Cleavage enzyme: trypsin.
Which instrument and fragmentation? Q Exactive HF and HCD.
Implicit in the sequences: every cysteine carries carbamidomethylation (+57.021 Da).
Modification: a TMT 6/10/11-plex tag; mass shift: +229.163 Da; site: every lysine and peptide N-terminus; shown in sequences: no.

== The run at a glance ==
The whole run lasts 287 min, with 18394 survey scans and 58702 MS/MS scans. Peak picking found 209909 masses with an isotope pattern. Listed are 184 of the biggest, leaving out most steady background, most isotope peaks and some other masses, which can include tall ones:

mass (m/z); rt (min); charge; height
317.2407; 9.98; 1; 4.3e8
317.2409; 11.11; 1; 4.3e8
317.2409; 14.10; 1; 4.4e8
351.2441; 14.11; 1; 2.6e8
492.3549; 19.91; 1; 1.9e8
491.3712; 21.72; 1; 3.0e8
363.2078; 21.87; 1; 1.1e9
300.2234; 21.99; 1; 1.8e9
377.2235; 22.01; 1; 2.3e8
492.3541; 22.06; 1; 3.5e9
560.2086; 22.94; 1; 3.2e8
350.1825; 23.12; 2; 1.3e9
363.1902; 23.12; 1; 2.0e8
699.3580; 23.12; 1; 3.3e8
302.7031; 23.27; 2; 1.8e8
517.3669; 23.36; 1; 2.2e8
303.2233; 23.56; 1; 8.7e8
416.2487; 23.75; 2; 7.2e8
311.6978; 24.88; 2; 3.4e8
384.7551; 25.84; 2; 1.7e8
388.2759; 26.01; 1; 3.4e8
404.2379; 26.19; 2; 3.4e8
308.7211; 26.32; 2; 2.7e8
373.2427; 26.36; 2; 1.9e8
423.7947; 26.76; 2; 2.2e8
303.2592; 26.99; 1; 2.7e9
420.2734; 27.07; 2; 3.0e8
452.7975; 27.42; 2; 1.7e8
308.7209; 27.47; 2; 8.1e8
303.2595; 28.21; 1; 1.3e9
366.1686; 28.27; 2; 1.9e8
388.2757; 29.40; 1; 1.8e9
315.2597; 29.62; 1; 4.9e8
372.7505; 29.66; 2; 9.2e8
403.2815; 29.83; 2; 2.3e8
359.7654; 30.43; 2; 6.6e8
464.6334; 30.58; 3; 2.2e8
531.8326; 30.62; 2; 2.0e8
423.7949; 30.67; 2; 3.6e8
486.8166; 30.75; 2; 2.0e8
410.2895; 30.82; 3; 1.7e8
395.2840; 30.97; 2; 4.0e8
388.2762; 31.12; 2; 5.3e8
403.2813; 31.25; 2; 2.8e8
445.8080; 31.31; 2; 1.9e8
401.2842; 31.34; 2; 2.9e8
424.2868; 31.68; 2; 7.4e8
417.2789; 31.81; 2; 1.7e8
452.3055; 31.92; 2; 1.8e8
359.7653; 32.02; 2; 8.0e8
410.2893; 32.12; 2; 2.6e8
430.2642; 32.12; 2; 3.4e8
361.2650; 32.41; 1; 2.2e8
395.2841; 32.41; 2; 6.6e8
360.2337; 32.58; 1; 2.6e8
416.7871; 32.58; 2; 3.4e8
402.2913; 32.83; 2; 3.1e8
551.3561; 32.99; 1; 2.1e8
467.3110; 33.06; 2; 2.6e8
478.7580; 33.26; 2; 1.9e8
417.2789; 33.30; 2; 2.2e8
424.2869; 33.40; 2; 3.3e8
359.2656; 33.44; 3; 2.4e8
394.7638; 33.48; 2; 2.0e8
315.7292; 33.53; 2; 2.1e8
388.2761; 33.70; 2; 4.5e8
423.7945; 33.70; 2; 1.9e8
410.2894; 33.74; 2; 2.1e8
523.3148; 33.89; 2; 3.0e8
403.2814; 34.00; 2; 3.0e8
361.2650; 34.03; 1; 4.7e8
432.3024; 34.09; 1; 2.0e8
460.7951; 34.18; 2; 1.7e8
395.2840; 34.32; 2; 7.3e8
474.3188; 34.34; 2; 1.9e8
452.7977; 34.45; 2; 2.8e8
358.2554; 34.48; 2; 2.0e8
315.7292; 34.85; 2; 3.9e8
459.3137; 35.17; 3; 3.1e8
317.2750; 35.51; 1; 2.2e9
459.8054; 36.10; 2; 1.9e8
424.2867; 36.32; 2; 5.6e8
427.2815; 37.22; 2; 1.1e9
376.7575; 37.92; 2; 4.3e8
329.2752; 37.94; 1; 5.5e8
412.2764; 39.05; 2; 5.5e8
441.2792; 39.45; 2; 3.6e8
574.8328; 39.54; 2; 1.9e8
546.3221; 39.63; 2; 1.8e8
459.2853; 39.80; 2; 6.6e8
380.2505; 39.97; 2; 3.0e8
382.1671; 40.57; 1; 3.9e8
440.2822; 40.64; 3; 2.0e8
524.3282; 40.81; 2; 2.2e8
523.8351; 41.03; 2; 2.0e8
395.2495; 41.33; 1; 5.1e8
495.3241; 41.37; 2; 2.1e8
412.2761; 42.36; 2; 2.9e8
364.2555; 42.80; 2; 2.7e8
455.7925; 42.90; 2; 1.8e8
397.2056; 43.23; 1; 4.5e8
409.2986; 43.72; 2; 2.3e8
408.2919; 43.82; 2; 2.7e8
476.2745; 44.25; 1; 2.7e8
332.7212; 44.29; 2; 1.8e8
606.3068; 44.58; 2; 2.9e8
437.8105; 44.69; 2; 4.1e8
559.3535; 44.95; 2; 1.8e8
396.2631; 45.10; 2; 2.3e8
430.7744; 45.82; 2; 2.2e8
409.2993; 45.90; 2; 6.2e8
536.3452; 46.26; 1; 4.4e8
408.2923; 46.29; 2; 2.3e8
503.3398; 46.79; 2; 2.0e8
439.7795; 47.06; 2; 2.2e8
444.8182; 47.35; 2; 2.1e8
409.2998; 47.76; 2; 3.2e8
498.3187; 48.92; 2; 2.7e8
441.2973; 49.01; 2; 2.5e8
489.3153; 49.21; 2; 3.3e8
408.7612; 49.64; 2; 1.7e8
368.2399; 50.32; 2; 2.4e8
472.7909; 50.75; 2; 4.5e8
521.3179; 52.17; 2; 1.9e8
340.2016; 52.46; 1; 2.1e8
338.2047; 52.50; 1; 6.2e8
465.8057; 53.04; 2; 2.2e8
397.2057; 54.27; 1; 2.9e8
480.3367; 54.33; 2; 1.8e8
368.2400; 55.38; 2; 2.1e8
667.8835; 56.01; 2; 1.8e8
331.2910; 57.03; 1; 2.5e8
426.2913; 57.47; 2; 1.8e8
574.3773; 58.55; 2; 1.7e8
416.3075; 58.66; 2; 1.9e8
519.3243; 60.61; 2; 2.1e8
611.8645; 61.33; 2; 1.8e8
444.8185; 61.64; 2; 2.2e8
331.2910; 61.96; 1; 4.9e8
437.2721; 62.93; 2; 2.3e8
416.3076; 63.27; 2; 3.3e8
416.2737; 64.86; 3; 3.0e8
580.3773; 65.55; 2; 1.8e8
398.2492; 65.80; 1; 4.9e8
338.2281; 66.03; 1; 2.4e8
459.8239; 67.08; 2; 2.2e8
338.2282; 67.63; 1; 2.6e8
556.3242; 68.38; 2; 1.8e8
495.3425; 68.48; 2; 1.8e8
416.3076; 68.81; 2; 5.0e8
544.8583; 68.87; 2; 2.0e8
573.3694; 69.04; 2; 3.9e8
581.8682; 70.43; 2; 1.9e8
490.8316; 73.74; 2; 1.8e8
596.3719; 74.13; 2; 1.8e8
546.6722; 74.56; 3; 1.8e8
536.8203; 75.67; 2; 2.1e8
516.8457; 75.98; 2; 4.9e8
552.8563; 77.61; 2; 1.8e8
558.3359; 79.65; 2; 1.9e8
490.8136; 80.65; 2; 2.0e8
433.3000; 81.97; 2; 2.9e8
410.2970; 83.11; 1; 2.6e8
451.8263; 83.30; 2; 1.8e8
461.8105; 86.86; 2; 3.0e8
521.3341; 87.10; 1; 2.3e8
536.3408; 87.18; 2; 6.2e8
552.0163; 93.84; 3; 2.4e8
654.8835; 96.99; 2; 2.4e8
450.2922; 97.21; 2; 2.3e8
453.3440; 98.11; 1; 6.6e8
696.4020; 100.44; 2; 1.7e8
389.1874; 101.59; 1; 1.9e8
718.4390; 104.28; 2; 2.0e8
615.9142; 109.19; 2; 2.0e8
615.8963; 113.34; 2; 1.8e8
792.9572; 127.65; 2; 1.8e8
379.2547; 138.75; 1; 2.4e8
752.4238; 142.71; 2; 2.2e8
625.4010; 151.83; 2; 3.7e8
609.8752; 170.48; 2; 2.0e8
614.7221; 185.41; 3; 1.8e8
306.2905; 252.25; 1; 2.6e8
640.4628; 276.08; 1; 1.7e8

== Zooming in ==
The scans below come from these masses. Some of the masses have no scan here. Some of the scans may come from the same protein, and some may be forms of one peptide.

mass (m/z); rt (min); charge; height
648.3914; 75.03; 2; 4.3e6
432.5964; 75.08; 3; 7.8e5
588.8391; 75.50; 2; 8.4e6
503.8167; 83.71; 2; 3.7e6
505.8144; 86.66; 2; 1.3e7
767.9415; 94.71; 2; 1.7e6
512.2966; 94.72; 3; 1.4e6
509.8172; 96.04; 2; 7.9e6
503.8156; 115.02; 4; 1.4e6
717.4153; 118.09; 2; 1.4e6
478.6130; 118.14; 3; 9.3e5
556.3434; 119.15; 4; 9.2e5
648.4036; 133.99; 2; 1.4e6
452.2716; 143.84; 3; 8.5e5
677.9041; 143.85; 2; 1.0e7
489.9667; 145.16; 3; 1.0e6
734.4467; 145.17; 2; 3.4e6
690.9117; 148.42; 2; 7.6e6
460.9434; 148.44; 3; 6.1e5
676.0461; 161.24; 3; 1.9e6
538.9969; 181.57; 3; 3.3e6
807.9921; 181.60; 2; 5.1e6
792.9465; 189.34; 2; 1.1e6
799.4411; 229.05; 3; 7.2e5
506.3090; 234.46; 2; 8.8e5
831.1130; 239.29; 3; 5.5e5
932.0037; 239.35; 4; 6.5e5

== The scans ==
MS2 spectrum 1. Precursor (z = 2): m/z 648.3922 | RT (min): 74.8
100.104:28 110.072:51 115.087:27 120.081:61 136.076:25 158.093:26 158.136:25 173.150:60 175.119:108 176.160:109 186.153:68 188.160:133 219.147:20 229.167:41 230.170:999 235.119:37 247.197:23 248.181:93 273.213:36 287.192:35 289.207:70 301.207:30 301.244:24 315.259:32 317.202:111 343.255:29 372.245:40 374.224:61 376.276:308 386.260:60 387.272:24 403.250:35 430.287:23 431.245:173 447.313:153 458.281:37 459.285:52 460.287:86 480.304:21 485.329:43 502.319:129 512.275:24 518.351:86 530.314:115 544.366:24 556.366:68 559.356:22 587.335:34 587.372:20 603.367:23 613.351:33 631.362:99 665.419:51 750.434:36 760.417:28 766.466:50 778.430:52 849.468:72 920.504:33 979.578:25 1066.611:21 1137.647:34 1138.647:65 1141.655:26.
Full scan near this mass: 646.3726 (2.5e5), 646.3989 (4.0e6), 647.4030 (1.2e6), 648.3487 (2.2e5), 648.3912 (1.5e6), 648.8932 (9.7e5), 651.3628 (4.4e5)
Identified fragments:
y1 376.276
y2 447.313
y3 518.351
y4 665.419
y5 766.466
y8 979.578
b1 317.202
b2 374.224
b3 431.245
b4 530.314
b5 631.362
b6 778.430
b7 849.468
b8 920.504
y2-NH3 430.287
b5-H2O 613.351
b6-H2O 760.417
a1 289.207
a3 403.250
a4 502.319
a5 603.367
a6 750.434
F immonium 120.081
intact tag 230.170
Peptide call: SGGVTFAAK
Certainty: 0.99

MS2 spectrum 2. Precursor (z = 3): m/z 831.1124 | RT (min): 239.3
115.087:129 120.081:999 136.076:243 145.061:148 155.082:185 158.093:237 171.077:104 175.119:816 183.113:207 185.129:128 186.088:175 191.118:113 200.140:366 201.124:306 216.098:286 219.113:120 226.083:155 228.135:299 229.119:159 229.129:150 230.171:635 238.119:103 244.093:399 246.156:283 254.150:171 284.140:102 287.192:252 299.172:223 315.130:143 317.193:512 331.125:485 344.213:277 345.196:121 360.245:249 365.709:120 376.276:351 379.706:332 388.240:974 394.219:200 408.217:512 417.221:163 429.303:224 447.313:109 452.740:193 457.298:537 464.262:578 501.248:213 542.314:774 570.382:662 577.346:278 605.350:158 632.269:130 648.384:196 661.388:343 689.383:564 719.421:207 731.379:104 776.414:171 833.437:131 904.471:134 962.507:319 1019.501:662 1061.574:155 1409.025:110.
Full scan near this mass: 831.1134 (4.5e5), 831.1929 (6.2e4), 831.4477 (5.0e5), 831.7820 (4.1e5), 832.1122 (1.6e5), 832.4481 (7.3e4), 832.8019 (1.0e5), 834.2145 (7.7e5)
Identified fragments:
y1 175.119
y2 246.156
y3 317.193
y4 464.262
y5 577.346
y6 648.384
y7 719.421
y9 962.507
y10 1061.574
b1 287.192
b2 388.240
b4 542.314
b5 689.383
b6 776.414
b7 833.437
b8 904.471
b9 1019.501
y1-NH3 158.093
y2-NH3 229.129
a2 360.245
a3 457.298
a5 661.388
int SG 145.061
int PG 155.082
int LA 185.129
int AN 186.088
int FA-CO 191.118
int NL-CO 200.140
int DL-CO 201.124
int SGA 216.098
int FA 219.113
int NE-H2O 226.083
int NL 228.135
int DL 229.119
int NE 244.093
int LAN 299.172
int NEA 315.130
int SGAD 331.125
F immonium 120.081
intact tag 230.171
Peptide call: GTPGFSGADLANLVNEAALFAAR
Certainty: 0.99

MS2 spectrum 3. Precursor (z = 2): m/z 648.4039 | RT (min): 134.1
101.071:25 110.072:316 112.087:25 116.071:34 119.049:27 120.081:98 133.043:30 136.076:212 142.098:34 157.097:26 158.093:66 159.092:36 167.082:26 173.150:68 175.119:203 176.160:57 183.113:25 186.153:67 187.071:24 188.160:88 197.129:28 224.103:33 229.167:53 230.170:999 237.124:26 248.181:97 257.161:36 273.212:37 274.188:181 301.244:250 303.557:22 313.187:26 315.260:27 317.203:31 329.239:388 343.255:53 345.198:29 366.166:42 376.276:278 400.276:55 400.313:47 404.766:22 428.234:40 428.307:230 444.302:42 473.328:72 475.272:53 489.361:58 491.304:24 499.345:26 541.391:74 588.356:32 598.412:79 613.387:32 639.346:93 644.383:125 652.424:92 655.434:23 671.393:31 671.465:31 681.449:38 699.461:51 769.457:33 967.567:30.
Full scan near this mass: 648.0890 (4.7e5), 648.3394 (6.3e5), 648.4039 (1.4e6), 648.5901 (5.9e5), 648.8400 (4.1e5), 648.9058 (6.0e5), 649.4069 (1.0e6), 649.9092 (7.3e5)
Identified fragments:
y1 376.276
y2 489.361
y3 652.424
y6 967.567
b1 329.239
b2 428.307
b4 644.383
a1 301.244
a2 400.313
Y immonium 136.076
intact tag 230.170
Peptide call: VVTDYLK
Certainty: 0.98

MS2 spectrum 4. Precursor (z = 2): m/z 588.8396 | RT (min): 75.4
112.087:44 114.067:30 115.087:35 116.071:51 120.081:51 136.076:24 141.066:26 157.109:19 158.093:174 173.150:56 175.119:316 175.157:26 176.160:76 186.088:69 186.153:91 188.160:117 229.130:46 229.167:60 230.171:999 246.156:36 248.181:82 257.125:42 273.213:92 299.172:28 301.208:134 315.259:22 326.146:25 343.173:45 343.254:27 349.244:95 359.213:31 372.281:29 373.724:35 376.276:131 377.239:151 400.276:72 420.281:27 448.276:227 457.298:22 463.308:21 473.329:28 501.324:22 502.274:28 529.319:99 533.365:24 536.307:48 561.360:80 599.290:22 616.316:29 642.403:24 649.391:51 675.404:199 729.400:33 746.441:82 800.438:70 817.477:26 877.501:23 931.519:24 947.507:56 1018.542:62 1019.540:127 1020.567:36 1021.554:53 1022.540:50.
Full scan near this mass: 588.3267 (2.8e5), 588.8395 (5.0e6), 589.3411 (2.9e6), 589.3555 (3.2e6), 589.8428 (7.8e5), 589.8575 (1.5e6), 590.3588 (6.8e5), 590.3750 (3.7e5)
Identified fragments:
y1 175.119
y2 246.156
y5 502.274
y6 616.316
y7 729.400
y8 800.438
b1 377.239
b2 448.276
b3 561.360
b4 675.404
b5 746.441
b6 817.477
b7 931.519
y1-H2O 157.109
y1-NH3 158.093
y2-NH3 229.130
y3-NH3 343.173
y6-NH3 599.290
a1 349.244
a2 420.281
a3 533.365
int NAA 257.125
int ALN 299.172
R-NH3 immonium 112.087
F immonium 120.081
intact tag 230.171
Peptide call: FALNAANAR
Certainty: 0.99

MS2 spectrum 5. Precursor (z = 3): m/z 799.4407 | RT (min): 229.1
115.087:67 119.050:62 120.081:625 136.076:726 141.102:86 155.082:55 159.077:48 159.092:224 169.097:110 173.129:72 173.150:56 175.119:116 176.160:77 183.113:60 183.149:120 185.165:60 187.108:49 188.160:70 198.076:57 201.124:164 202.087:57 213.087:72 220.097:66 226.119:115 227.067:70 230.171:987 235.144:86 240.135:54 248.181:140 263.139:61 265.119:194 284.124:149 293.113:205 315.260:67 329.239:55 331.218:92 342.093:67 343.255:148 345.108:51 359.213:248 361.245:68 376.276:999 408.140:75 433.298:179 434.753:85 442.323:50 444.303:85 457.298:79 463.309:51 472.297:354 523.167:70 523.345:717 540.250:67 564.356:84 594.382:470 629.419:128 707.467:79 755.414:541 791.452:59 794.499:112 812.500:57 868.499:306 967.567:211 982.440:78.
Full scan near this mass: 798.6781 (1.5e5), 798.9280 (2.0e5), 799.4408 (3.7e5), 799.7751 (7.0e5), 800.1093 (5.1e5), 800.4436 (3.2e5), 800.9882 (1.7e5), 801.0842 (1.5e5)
Identified fragments:
y1 376.276
y2 523.345
y3 594.382
y4 707.467
y5 794.499
b1 359.213
b2 472.297
b5 755.414
b6 868.499
b7 967.567
a1 331.218
a2 444.303
int PA-CO 141.102
int PA 169.097
int IS-CO 173.129
int IS-H2O 183.113
int IS 201.124
int VY-CO 235.144
int VY 263.139
int YE-CO 265.119
int PAD 284.124
int YE 293.113
int YED 408.140
int YEDD 523.167
F immonium 120.081
Y immonium 136.076
intact tag 230.171
Peptide call: EIPADIVYEDDISLAFK
Certainty: 0.99

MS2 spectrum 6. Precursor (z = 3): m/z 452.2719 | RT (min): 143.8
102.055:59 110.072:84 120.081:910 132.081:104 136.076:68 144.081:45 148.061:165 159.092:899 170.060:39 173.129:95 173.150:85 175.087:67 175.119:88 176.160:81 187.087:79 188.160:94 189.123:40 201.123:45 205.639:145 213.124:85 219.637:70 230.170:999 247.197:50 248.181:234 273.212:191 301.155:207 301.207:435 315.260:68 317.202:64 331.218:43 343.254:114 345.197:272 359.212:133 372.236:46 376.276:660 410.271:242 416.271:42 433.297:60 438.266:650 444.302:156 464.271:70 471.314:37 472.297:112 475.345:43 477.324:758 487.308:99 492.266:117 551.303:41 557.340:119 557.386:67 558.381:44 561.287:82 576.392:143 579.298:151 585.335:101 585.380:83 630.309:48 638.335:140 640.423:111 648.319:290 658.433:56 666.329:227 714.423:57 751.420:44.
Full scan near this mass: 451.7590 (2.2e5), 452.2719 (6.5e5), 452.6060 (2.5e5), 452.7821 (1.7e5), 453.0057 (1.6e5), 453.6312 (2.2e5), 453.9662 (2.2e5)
Identified fragments:
y1 376.276
y2 477.324
y3 576.392
b1 345.197
b2 492.266
b3 579.298
b4 666.329
y3-H2O 558.381
b3-H2O 561.287
b4-H2O 648.319
a1 317.202
a2 464.271
a3 551.303
a4 638.335
F immonium 120.081
intact tag 230.170
Peptide call: DFSSLVTK
Certainty: 0.99

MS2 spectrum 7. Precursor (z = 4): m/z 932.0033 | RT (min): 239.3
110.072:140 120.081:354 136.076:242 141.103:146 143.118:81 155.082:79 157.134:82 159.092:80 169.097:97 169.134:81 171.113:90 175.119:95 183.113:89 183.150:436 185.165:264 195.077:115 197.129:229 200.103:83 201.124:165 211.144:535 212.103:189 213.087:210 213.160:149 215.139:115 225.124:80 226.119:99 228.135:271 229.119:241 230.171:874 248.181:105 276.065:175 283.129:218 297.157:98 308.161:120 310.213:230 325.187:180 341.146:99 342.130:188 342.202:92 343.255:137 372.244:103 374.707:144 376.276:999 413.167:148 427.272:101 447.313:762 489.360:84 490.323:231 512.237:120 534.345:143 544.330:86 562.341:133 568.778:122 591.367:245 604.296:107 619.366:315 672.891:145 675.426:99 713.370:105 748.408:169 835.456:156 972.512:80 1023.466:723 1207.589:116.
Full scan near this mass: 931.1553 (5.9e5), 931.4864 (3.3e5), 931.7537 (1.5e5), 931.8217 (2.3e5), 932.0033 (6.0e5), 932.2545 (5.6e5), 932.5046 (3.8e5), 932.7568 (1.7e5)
Identified fragments:
y1 376.276
y2 447.313
y3 562.341
y4 675.426
y5 835.456
y6 972.512
y11^2 713.370
b1 343.255
b2 490.323
b3 619.366
b4 748.408
b6 1023.466
b8 1207.589
y3-H2O 544.330
a3 591.367
int PAG 226.119
int PLV 310.213
int INP 325.187
int PAGD 341.146
int LVE 342.202
H immonium 110.072
F immonium 120.081
intact tag 230.171
Peptide call: LFEECDLALVEINPLVITPAGDLHCLDAK via the M+1 peak
Certainty: 0.90

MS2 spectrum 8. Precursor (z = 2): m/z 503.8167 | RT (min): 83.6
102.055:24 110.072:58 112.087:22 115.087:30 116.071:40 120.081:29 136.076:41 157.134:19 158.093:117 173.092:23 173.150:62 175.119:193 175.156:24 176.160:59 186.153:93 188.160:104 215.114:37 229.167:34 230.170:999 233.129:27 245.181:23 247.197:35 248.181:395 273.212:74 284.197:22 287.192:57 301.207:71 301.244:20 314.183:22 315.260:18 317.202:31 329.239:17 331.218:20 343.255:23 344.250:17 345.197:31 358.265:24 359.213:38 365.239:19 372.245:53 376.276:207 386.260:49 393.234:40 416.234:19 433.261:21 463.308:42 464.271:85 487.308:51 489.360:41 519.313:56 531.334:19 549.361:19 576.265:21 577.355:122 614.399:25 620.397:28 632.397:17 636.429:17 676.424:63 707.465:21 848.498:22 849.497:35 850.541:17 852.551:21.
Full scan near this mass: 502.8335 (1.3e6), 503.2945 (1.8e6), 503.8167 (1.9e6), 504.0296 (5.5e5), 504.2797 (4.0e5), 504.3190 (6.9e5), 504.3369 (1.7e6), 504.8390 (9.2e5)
Identified fragments:
y1 175.119
y6 614.399
b1 393.234
b2 464.271
b3 577.355
b4 676.424
y1-NH3 158.093
y2-NH3 215.114
y3-NH3 314.183
a1 365.239
a3 549.361
R-NH3 immonium 112.087
Y immonium 136.076
intact tag 230.170
Peptide call: YALVVGR
Certainty: 0.95

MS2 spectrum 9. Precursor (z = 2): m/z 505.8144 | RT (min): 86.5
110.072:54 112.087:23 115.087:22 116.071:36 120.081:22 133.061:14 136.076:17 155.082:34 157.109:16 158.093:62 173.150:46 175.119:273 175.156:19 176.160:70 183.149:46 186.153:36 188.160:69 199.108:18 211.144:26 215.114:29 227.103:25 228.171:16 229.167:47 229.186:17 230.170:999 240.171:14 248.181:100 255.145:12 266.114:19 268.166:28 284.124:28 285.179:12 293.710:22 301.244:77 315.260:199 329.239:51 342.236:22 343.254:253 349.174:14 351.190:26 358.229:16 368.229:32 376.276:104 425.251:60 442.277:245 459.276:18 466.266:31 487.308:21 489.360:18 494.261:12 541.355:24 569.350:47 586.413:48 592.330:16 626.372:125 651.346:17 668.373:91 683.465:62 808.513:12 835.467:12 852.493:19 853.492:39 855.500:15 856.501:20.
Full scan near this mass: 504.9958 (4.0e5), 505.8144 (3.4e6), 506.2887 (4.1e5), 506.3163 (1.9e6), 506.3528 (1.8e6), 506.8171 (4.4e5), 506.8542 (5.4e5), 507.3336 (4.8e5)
Identified fragments: -
Peptide call: not identified

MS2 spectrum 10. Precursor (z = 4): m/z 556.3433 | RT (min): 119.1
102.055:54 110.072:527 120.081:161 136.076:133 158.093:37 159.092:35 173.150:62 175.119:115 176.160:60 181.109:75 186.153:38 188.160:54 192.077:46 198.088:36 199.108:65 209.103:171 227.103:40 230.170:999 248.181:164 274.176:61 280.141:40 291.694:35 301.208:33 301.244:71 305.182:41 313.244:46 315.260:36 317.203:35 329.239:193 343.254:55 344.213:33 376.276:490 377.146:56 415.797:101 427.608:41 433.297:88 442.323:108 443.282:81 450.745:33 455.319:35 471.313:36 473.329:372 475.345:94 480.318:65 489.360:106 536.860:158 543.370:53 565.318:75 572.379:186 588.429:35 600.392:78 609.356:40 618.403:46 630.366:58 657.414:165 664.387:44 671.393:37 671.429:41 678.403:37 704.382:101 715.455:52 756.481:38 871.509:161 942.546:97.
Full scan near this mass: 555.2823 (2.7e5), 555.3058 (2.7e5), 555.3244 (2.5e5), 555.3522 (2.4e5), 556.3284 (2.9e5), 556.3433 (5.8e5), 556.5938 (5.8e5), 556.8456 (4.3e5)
Identified fragments:
y1 376.276
y2 473.329
y3^2 415.797
y4^2 480.318
y5^2 536.860
y6^2 572.379
y7^3 427.608
b1 329.239
b2 442.323
b3 543.370
b4 600.392
b5 657.414
b6 756.481
b7 871.509
b8 942.546
y2-H2O 455.319
y4-H2O^2 471.313
a1 301.244
int AH-CO 181.109
int AH 209.103
int AHA 280.141
int ALEK 671.429
E immonium 102.055
H immonium 110.072
intact tag 230.170
Peptide call: VLTGGVDAHALEKPK
Certainty: 0.99

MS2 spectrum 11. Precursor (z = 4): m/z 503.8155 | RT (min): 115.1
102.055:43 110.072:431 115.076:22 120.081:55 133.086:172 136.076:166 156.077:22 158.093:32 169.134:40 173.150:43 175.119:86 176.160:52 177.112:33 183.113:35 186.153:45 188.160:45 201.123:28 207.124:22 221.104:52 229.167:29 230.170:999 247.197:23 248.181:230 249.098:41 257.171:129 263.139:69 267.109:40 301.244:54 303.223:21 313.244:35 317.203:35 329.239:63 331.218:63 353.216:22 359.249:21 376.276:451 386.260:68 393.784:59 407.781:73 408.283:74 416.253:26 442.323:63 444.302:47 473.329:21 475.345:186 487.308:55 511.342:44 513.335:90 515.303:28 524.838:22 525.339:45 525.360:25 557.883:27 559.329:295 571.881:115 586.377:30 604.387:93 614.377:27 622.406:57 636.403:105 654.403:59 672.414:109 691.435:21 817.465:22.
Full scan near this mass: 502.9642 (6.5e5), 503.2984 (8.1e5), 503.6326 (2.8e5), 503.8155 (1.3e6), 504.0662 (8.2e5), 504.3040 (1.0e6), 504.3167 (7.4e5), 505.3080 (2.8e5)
Identified fragments:
y1 376.276
y2 475.345
y3 604.387
y6^2 614.377
b1 331.218
b2 444.302
b3 559.329
b4 672.414
b6^2 571.881
b7^2 636.403
y1-NH3 359.249
y3-H2O 586.377
b4-H2O 654.403
a1 303.223
E immonium 102.055
H immonium 110.072
intact tag 230.170
Peptide call: TIDLIKEHEVK
Certainty: 0.99

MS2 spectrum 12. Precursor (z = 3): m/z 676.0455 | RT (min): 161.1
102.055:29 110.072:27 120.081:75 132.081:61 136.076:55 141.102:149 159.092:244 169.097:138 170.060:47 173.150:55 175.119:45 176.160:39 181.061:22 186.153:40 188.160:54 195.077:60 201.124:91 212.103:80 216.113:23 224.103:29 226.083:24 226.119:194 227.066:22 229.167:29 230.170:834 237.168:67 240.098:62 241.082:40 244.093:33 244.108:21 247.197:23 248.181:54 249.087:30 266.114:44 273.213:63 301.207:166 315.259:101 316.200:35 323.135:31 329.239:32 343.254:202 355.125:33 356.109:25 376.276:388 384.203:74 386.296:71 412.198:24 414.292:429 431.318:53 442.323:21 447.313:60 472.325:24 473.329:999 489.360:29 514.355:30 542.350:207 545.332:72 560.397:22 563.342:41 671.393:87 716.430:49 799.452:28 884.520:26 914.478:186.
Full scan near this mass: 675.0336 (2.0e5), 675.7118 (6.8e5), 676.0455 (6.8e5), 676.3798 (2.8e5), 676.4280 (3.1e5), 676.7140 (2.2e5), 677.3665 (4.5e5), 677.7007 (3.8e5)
Identified fragments:
y1 376.276
y2 473.329
y2^2 237.168
y4 716.430
y6 884.520
b1 301.207
b2 414.292
b3 542.350
b4 671.393
b5 799.452
b6 914.478
a1 273.213
a2 386.296
a3 514.355
int PA-CO 141.102
int PA 169.097
int NP 212.103
int GW-CO 216.113
int PAG 226.119
int QD 244.093
int GW 244.108
int PAGW 412.198
E immonium 102.055
W immonium 159.092
intact tag 230.170
Peptide call: ALQEQDINPAGWPK via the M+1 peak
Certainty: 0.99

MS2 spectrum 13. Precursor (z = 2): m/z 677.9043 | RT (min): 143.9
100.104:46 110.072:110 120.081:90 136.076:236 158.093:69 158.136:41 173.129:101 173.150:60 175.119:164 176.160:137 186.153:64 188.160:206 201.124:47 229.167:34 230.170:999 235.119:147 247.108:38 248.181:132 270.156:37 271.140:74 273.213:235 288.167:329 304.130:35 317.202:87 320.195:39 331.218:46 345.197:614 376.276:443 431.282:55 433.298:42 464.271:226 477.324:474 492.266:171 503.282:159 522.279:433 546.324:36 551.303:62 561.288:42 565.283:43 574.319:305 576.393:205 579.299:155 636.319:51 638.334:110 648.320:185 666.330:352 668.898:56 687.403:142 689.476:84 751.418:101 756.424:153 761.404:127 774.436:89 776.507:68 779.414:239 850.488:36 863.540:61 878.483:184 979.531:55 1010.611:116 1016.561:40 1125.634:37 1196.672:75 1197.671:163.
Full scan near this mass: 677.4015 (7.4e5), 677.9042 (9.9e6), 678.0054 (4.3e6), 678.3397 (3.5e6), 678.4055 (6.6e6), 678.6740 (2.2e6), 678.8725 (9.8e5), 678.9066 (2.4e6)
The same neutral mass as scan 6, in a different charge state and at about the same time. The peaks in common include that scan's b1, b2, b3, b4, y1, y2 and y3.
Identified fragments:
y1 376.276
y2 477.324
y3 576.393
y4 689.476
y5 776.507
y6 863.540
y7 1010.611
b1 345.197
b2 492.266
b3 579.299
b4 666.330
b5 779.414
b6 878.483
b7 979.531
b3-H2O 561.288
b4-H2O 648.320
b5-H2O 761.404
a1 317.202
a2 464.271
a3 551.303
a4 638.334
a5 751.418
a6 850.488
p-H2O^2 668.898
int SL-CO 173.129
int SL 201.124
F immonium 120.081
intact tag 230.170
Peptide call: DFSSLVTK
Certainty: 0.99

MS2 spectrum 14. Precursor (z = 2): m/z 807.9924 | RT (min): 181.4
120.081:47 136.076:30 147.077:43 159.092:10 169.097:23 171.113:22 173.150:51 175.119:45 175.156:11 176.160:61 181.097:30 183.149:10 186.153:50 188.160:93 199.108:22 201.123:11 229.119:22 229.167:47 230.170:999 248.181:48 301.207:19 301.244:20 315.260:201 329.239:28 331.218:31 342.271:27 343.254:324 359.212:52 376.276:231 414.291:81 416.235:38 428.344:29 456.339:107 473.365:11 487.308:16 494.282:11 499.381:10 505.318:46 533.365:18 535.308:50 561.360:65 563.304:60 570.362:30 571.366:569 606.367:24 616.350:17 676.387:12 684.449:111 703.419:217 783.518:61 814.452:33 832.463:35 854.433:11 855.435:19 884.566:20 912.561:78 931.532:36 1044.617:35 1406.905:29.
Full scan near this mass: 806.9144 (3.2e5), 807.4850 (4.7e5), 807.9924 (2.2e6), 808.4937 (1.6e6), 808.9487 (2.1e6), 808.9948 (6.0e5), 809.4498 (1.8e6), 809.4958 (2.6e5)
Identified fragments:
y1 376.276
y2 505.318
y3 606.367
y4 703.419
y5 832.463
y6 931.532
y7 1044.617
b1 343.254
b2 456.339
b3 571.366
b4 684.449
b5 783.518
b6 912.561
y2-H2O 487.308
y5-H2O 814.452
a1 315.260
a2 428.344
a6 884.566
int PT-CO 171.113
int PT-H2O 181.097
int PT 199.108
int LD-CO 201.123
int LD 229.119
intact tag 230.170
Peptide call: LLDIVEPTEK
Certainty: 0.99

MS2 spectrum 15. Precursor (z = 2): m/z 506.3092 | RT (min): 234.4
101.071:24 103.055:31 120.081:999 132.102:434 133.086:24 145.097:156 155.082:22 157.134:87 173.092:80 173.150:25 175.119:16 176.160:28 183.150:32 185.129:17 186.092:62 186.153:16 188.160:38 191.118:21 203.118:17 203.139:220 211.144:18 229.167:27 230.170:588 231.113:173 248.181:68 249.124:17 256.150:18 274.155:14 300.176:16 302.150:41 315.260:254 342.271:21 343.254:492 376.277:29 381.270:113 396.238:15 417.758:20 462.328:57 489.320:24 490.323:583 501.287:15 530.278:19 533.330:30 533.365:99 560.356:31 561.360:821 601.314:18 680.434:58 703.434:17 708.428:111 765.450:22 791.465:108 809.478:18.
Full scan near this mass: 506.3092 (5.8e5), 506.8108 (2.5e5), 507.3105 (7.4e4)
Identified fragments:
y1 132.102
y2 203.139
b1 343.254
b2 490.323
b3 561.360
b4 708.428
b5 809.478
y2-H2O 185.129
b5-H2O 791.465
a1 315.260
a2 462.328
a3 533.365
a4 680.434
int TA-CO 145.097
int TA-H2O 155.082
int TA 173.092
int FT-H2O 231.113
int FT 249.124
F immonium 120.081
intact tag 230.170
Peptide call: IFAFTAL
Certainty: 0.98

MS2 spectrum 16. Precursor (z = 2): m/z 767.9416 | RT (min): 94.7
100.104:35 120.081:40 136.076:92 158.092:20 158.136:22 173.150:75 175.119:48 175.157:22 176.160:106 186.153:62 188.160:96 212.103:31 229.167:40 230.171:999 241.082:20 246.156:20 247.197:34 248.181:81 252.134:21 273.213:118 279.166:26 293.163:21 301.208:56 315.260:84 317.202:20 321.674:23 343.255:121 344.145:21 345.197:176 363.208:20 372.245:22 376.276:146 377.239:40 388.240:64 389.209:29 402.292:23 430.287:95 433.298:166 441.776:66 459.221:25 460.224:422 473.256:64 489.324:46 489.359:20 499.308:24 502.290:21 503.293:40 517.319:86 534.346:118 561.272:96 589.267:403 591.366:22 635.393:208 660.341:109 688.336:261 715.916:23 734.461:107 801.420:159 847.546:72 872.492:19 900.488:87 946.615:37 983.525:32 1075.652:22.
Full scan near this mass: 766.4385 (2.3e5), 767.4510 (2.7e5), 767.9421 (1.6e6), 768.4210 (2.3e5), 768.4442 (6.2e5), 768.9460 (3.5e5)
Identified fragments:
y1 376.276
y2 433.298
y3 534.346
y4 635.393
y5 734.461
y6 847.546
y7 946.615
y8 1075.652
b1 345.197
b2 460.224
b3 589.267
b4 688.336
b5 801.420
b6 900.488
y3-NH3 517.319
b7-H2O 983.525
a1 317.202
a3 561.272
a4 660.341
a6 872.492
int DEV 344.145
intact tag 230.171
Peptide call: DDEVIVTTGK
Certainty: 0.99

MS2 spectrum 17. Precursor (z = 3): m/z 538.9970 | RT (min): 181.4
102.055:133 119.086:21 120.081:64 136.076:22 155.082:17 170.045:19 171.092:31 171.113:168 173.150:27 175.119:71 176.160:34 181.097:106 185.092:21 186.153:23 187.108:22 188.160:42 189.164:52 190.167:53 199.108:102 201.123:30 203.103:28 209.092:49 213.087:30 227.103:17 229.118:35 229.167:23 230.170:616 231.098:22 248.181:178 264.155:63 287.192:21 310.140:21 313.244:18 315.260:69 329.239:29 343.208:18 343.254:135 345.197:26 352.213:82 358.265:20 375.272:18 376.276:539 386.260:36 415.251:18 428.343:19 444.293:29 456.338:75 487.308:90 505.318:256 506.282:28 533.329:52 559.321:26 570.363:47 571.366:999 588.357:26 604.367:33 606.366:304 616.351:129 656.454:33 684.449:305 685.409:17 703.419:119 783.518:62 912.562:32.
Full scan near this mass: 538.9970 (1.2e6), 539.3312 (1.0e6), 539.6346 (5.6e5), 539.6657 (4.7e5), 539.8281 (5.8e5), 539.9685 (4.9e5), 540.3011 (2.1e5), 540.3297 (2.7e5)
Same neutral mass as scan 14, at another charge and at about the same time. Recurring here: scan 14's b3, b4, b5, b6, y1, y2, y3 and y4.
Identified fragments:
y1 376.276
y2 505.318
y3 606.366
y4 703.419
y4^2 352.213
b1 343.254
b2 456.338
b3 571.366
b4 684.449
b5 783.518
b6 912.562
y1-H2O 358.265
y2-H2O 487.308
y3-H2O 588.357
y4-H2O 685.409
y4-H2O^2 343.208
a1 315.260
a2 428.343
a4 656.454
int PT-CO 171.113
int PT-H2O 181.097
int PT 199.108
int LD-CO 201.123
int TE-CO 203.103
int EP-H2O 209.092
int TE-H2O 213.087
int EP 227.103
int LD 229.118
int TE 231.098
E immonium 102.055
intact tag 230.170
Peptide call: LLDIVEPTEK
Certainty: 0.99

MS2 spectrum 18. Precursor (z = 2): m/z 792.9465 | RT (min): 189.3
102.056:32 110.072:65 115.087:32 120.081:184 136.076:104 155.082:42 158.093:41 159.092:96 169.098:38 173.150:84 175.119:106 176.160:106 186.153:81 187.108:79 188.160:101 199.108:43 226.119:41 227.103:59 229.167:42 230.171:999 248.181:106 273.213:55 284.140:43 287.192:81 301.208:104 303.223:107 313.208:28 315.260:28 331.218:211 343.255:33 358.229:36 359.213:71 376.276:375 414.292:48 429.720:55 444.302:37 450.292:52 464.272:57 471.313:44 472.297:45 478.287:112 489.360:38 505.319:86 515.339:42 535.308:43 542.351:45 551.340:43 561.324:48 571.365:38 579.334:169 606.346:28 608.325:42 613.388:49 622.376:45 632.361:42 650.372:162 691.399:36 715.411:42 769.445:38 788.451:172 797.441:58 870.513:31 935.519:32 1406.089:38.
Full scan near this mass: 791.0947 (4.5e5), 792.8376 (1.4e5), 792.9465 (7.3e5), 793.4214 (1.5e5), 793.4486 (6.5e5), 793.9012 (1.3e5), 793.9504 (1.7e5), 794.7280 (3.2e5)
Identified fragments:
y1 376.276
y2 505.319
y3 691.399
y4 788.451
y5 935.519
b1 331.218
b2 478.287
b3 579.334
b4 650.372
b5 797.441
b3-H2O 561.324
b4-H2O 632.361
a1 303.223
a2 450.292
a3 551.340
a4 622.376
a5 769.445
E immonium 102.056
F immonium 120.081
W immonium 159.092
intact tag 230.171
Peptide call: TFTAFPWEK
Certainty: 0.99

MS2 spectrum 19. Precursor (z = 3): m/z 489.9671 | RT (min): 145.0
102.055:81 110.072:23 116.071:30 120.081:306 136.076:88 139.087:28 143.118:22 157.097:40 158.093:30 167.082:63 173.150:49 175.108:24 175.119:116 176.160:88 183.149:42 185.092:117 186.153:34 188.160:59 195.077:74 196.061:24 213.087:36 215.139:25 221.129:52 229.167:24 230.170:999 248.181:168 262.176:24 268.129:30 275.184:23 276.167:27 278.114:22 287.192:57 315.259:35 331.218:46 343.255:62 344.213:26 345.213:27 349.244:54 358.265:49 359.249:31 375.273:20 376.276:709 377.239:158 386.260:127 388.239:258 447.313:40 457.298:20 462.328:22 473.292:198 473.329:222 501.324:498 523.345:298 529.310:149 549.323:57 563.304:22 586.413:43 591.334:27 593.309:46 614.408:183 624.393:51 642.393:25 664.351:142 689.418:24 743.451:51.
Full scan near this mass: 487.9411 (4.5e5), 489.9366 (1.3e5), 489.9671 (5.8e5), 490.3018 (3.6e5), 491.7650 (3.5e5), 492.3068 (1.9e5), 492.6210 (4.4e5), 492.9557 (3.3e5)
Identified fragments:
y1 376.276
y2 523.345
y2^2 262.176
y3 624.393
b1 331.218
b2 388.239
b3 501.324
b4 614.408
b5 743.451
y1-H2O 358.265
y1-NH3 359.249
a3 473.329
a4 586.413
E immonium 102.055
F immonium 120.081
intact tag 230.170
Peptide call: TGIIETTFK
Certainty: 0.99

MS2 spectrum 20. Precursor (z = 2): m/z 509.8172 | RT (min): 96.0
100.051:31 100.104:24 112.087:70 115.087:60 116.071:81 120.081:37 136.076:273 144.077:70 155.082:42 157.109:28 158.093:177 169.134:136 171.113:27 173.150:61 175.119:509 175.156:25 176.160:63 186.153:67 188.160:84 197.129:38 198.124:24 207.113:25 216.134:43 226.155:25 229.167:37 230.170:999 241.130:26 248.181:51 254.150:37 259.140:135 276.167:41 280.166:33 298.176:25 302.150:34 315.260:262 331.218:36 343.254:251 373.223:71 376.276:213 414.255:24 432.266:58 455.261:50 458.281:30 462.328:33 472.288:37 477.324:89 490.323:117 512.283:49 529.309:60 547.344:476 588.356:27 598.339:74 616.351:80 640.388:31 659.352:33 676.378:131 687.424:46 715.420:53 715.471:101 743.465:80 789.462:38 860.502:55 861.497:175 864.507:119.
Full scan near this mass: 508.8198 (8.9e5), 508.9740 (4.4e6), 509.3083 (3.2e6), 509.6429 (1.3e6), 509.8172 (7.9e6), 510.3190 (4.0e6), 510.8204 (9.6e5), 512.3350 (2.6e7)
Identified fragments:
y1 175.119
y2 276.167
y4 472.288
y5 529.309
y6 676.378
b1 343.254
b2 490.323
b3 547.344
b5 743.465
y1-H2O 157.109
y1-NH3 158.093
y2-NH3 259.140
y4-NH3 455.261
y5-NH3 512.283
y6-NH3 659.352
a1 315.260
a2 462.328
a5 715.471
int GPV 254.150
int PVT-H2O 280.166
int PVT 298.176
int FGP 302.150
R-NH3 immonium 112.087
F immonium 120.081
intact tag 230.170
Peptide call: IFGPVTR
Certainty: 0.98

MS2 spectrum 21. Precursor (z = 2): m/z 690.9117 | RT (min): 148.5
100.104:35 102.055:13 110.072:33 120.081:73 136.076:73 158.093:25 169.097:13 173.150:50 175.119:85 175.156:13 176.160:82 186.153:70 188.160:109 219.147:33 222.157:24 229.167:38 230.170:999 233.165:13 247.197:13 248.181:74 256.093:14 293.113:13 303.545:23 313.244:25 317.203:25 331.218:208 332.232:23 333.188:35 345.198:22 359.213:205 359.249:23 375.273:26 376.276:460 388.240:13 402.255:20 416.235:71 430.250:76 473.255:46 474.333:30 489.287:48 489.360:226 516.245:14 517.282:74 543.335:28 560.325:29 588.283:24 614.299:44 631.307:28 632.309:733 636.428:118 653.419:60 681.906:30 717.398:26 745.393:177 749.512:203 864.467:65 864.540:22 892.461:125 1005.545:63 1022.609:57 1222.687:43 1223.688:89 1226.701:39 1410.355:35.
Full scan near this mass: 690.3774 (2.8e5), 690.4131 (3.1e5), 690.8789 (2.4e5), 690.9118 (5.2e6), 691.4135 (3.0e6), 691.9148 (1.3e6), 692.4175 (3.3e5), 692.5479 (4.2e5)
Identified fragments:
y1 376.276
y2 489.360
y3 636.428
y4 749.512
y5 864.540
y7 1022.609
b1 359.213
b2 416.235
b3 517.282
b4 632.309
b5 745.393
b6 892.461
b7 1005.545
y1-NH3 359.249
b4-H2O 614.299
a1 331.218
a2 388.240
a3 489.287
a5 717.398
a6 864.467
p-H2O^2 681.906
E immonium 102.055
F immonium 120.081
intact tag 230.170
Peptide call: EGTDLFLK
Certainty: 0.99

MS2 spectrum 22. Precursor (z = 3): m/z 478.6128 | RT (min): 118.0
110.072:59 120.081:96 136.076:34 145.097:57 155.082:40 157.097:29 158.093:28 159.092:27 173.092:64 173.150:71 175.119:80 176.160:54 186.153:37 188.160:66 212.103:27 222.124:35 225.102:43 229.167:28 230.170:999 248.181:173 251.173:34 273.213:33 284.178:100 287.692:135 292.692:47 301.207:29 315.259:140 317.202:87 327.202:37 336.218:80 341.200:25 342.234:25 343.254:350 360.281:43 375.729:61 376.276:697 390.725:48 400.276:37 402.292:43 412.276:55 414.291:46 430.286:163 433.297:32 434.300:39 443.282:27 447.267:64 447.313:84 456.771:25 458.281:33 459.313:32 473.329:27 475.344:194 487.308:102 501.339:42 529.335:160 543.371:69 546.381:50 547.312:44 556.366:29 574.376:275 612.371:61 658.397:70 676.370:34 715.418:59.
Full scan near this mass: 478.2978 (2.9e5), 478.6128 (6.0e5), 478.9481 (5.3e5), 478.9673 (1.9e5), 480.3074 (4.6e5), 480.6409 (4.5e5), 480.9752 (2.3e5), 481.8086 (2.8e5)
Identified fragments:
y1 376.276
y3 574.376
y3^2 287.692
y4^2 336.218
b1 343.254
b2 529.335
b3 676.370
y2-H2O 459.313
y3-H2O 556.366
b3-CH4SO 612.371
a1 315.259
a2 501.339
W immonium 159.092
intact tag 230.170
Peptide call: LWM[+15.9949]SPPTK
Certainty: 0.99

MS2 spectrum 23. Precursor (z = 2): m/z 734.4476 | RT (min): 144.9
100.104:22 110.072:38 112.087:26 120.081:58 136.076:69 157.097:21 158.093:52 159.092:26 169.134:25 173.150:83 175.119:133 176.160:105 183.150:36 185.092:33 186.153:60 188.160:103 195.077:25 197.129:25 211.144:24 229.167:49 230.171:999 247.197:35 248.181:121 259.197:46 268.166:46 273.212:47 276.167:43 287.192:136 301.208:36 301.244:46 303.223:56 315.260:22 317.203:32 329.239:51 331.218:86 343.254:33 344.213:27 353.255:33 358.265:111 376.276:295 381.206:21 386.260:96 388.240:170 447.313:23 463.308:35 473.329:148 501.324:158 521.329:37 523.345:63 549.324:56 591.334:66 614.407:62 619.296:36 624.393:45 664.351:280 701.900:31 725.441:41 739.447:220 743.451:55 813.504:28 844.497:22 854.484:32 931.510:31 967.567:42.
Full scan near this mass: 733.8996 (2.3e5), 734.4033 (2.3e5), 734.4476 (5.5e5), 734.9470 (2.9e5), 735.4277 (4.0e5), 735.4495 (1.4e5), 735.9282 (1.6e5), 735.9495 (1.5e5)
Same neutral mass as scan 19, in a different charge state and at about the same time. Shared peaks include scan 19's b1, b2, b3, b4, b5, y1, y2 and y3.
Identified fragments:
y1 376.276
y2 523.345
y3 624.393
y4 725.441
y5 854.484
y6 967.567
b1 331.218
b2 388.240
b3 501.324
b4 614.407
b5 743.451
b6 844.497
y1-H2O 358.265
a1 303.223
a3 473.329
F immonium 120.081
intact tag 230.171
Peptide call: TGIIETTFK
Certainty: 0.99

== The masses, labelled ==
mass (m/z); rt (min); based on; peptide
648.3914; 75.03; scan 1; SGGVTFAAK
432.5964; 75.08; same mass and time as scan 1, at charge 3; SGGVTFAAK
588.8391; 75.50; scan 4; FALNAANAR
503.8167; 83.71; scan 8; YALVVGR
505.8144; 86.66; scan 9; not assigned
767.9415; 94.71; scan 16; DDEVIVTTGK
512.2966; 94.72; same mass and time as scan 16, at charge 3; DDEVIVTTGK
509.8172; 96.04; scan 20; IFGPVTR
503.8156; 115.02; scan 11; TIDLIKEHEVK
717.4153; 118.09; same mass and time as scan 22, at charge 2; LWM[+15.9949]SPPTK
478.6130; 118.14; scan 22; LWM[+15.9949]SPPTK
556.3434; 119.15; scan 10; VLTGGVDAHALEKPK
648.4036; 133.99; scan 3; VVTDYLK
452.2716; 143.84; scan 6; DFSSLVTK
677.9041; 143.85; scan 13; DFSSLVTK
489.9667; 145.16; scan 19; TGIIETTFK
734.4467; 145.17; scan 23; TGIIETTFK
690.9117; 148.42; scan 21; EGTDLFLK
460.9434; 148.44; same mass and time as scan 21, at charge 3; EGTDLFLK
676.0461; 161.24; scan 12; ALQEQDINPAGWPK via the M+1 peak
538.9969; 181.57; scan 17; LLDIVEPTEK
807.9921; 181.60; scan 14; LLDIVEPTEK
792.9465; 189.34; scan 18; TFTAFPWEK
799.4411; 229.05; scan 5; EIPADIVYEDDISLAFK
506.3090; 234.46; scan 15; IFAFTAL
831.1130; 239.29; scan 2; GTPGFSGADLANLVNEAALFAAR
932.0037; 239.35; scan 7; LFEECDLALVEINPLVITPAGDLHCLDAK via the M+1 peak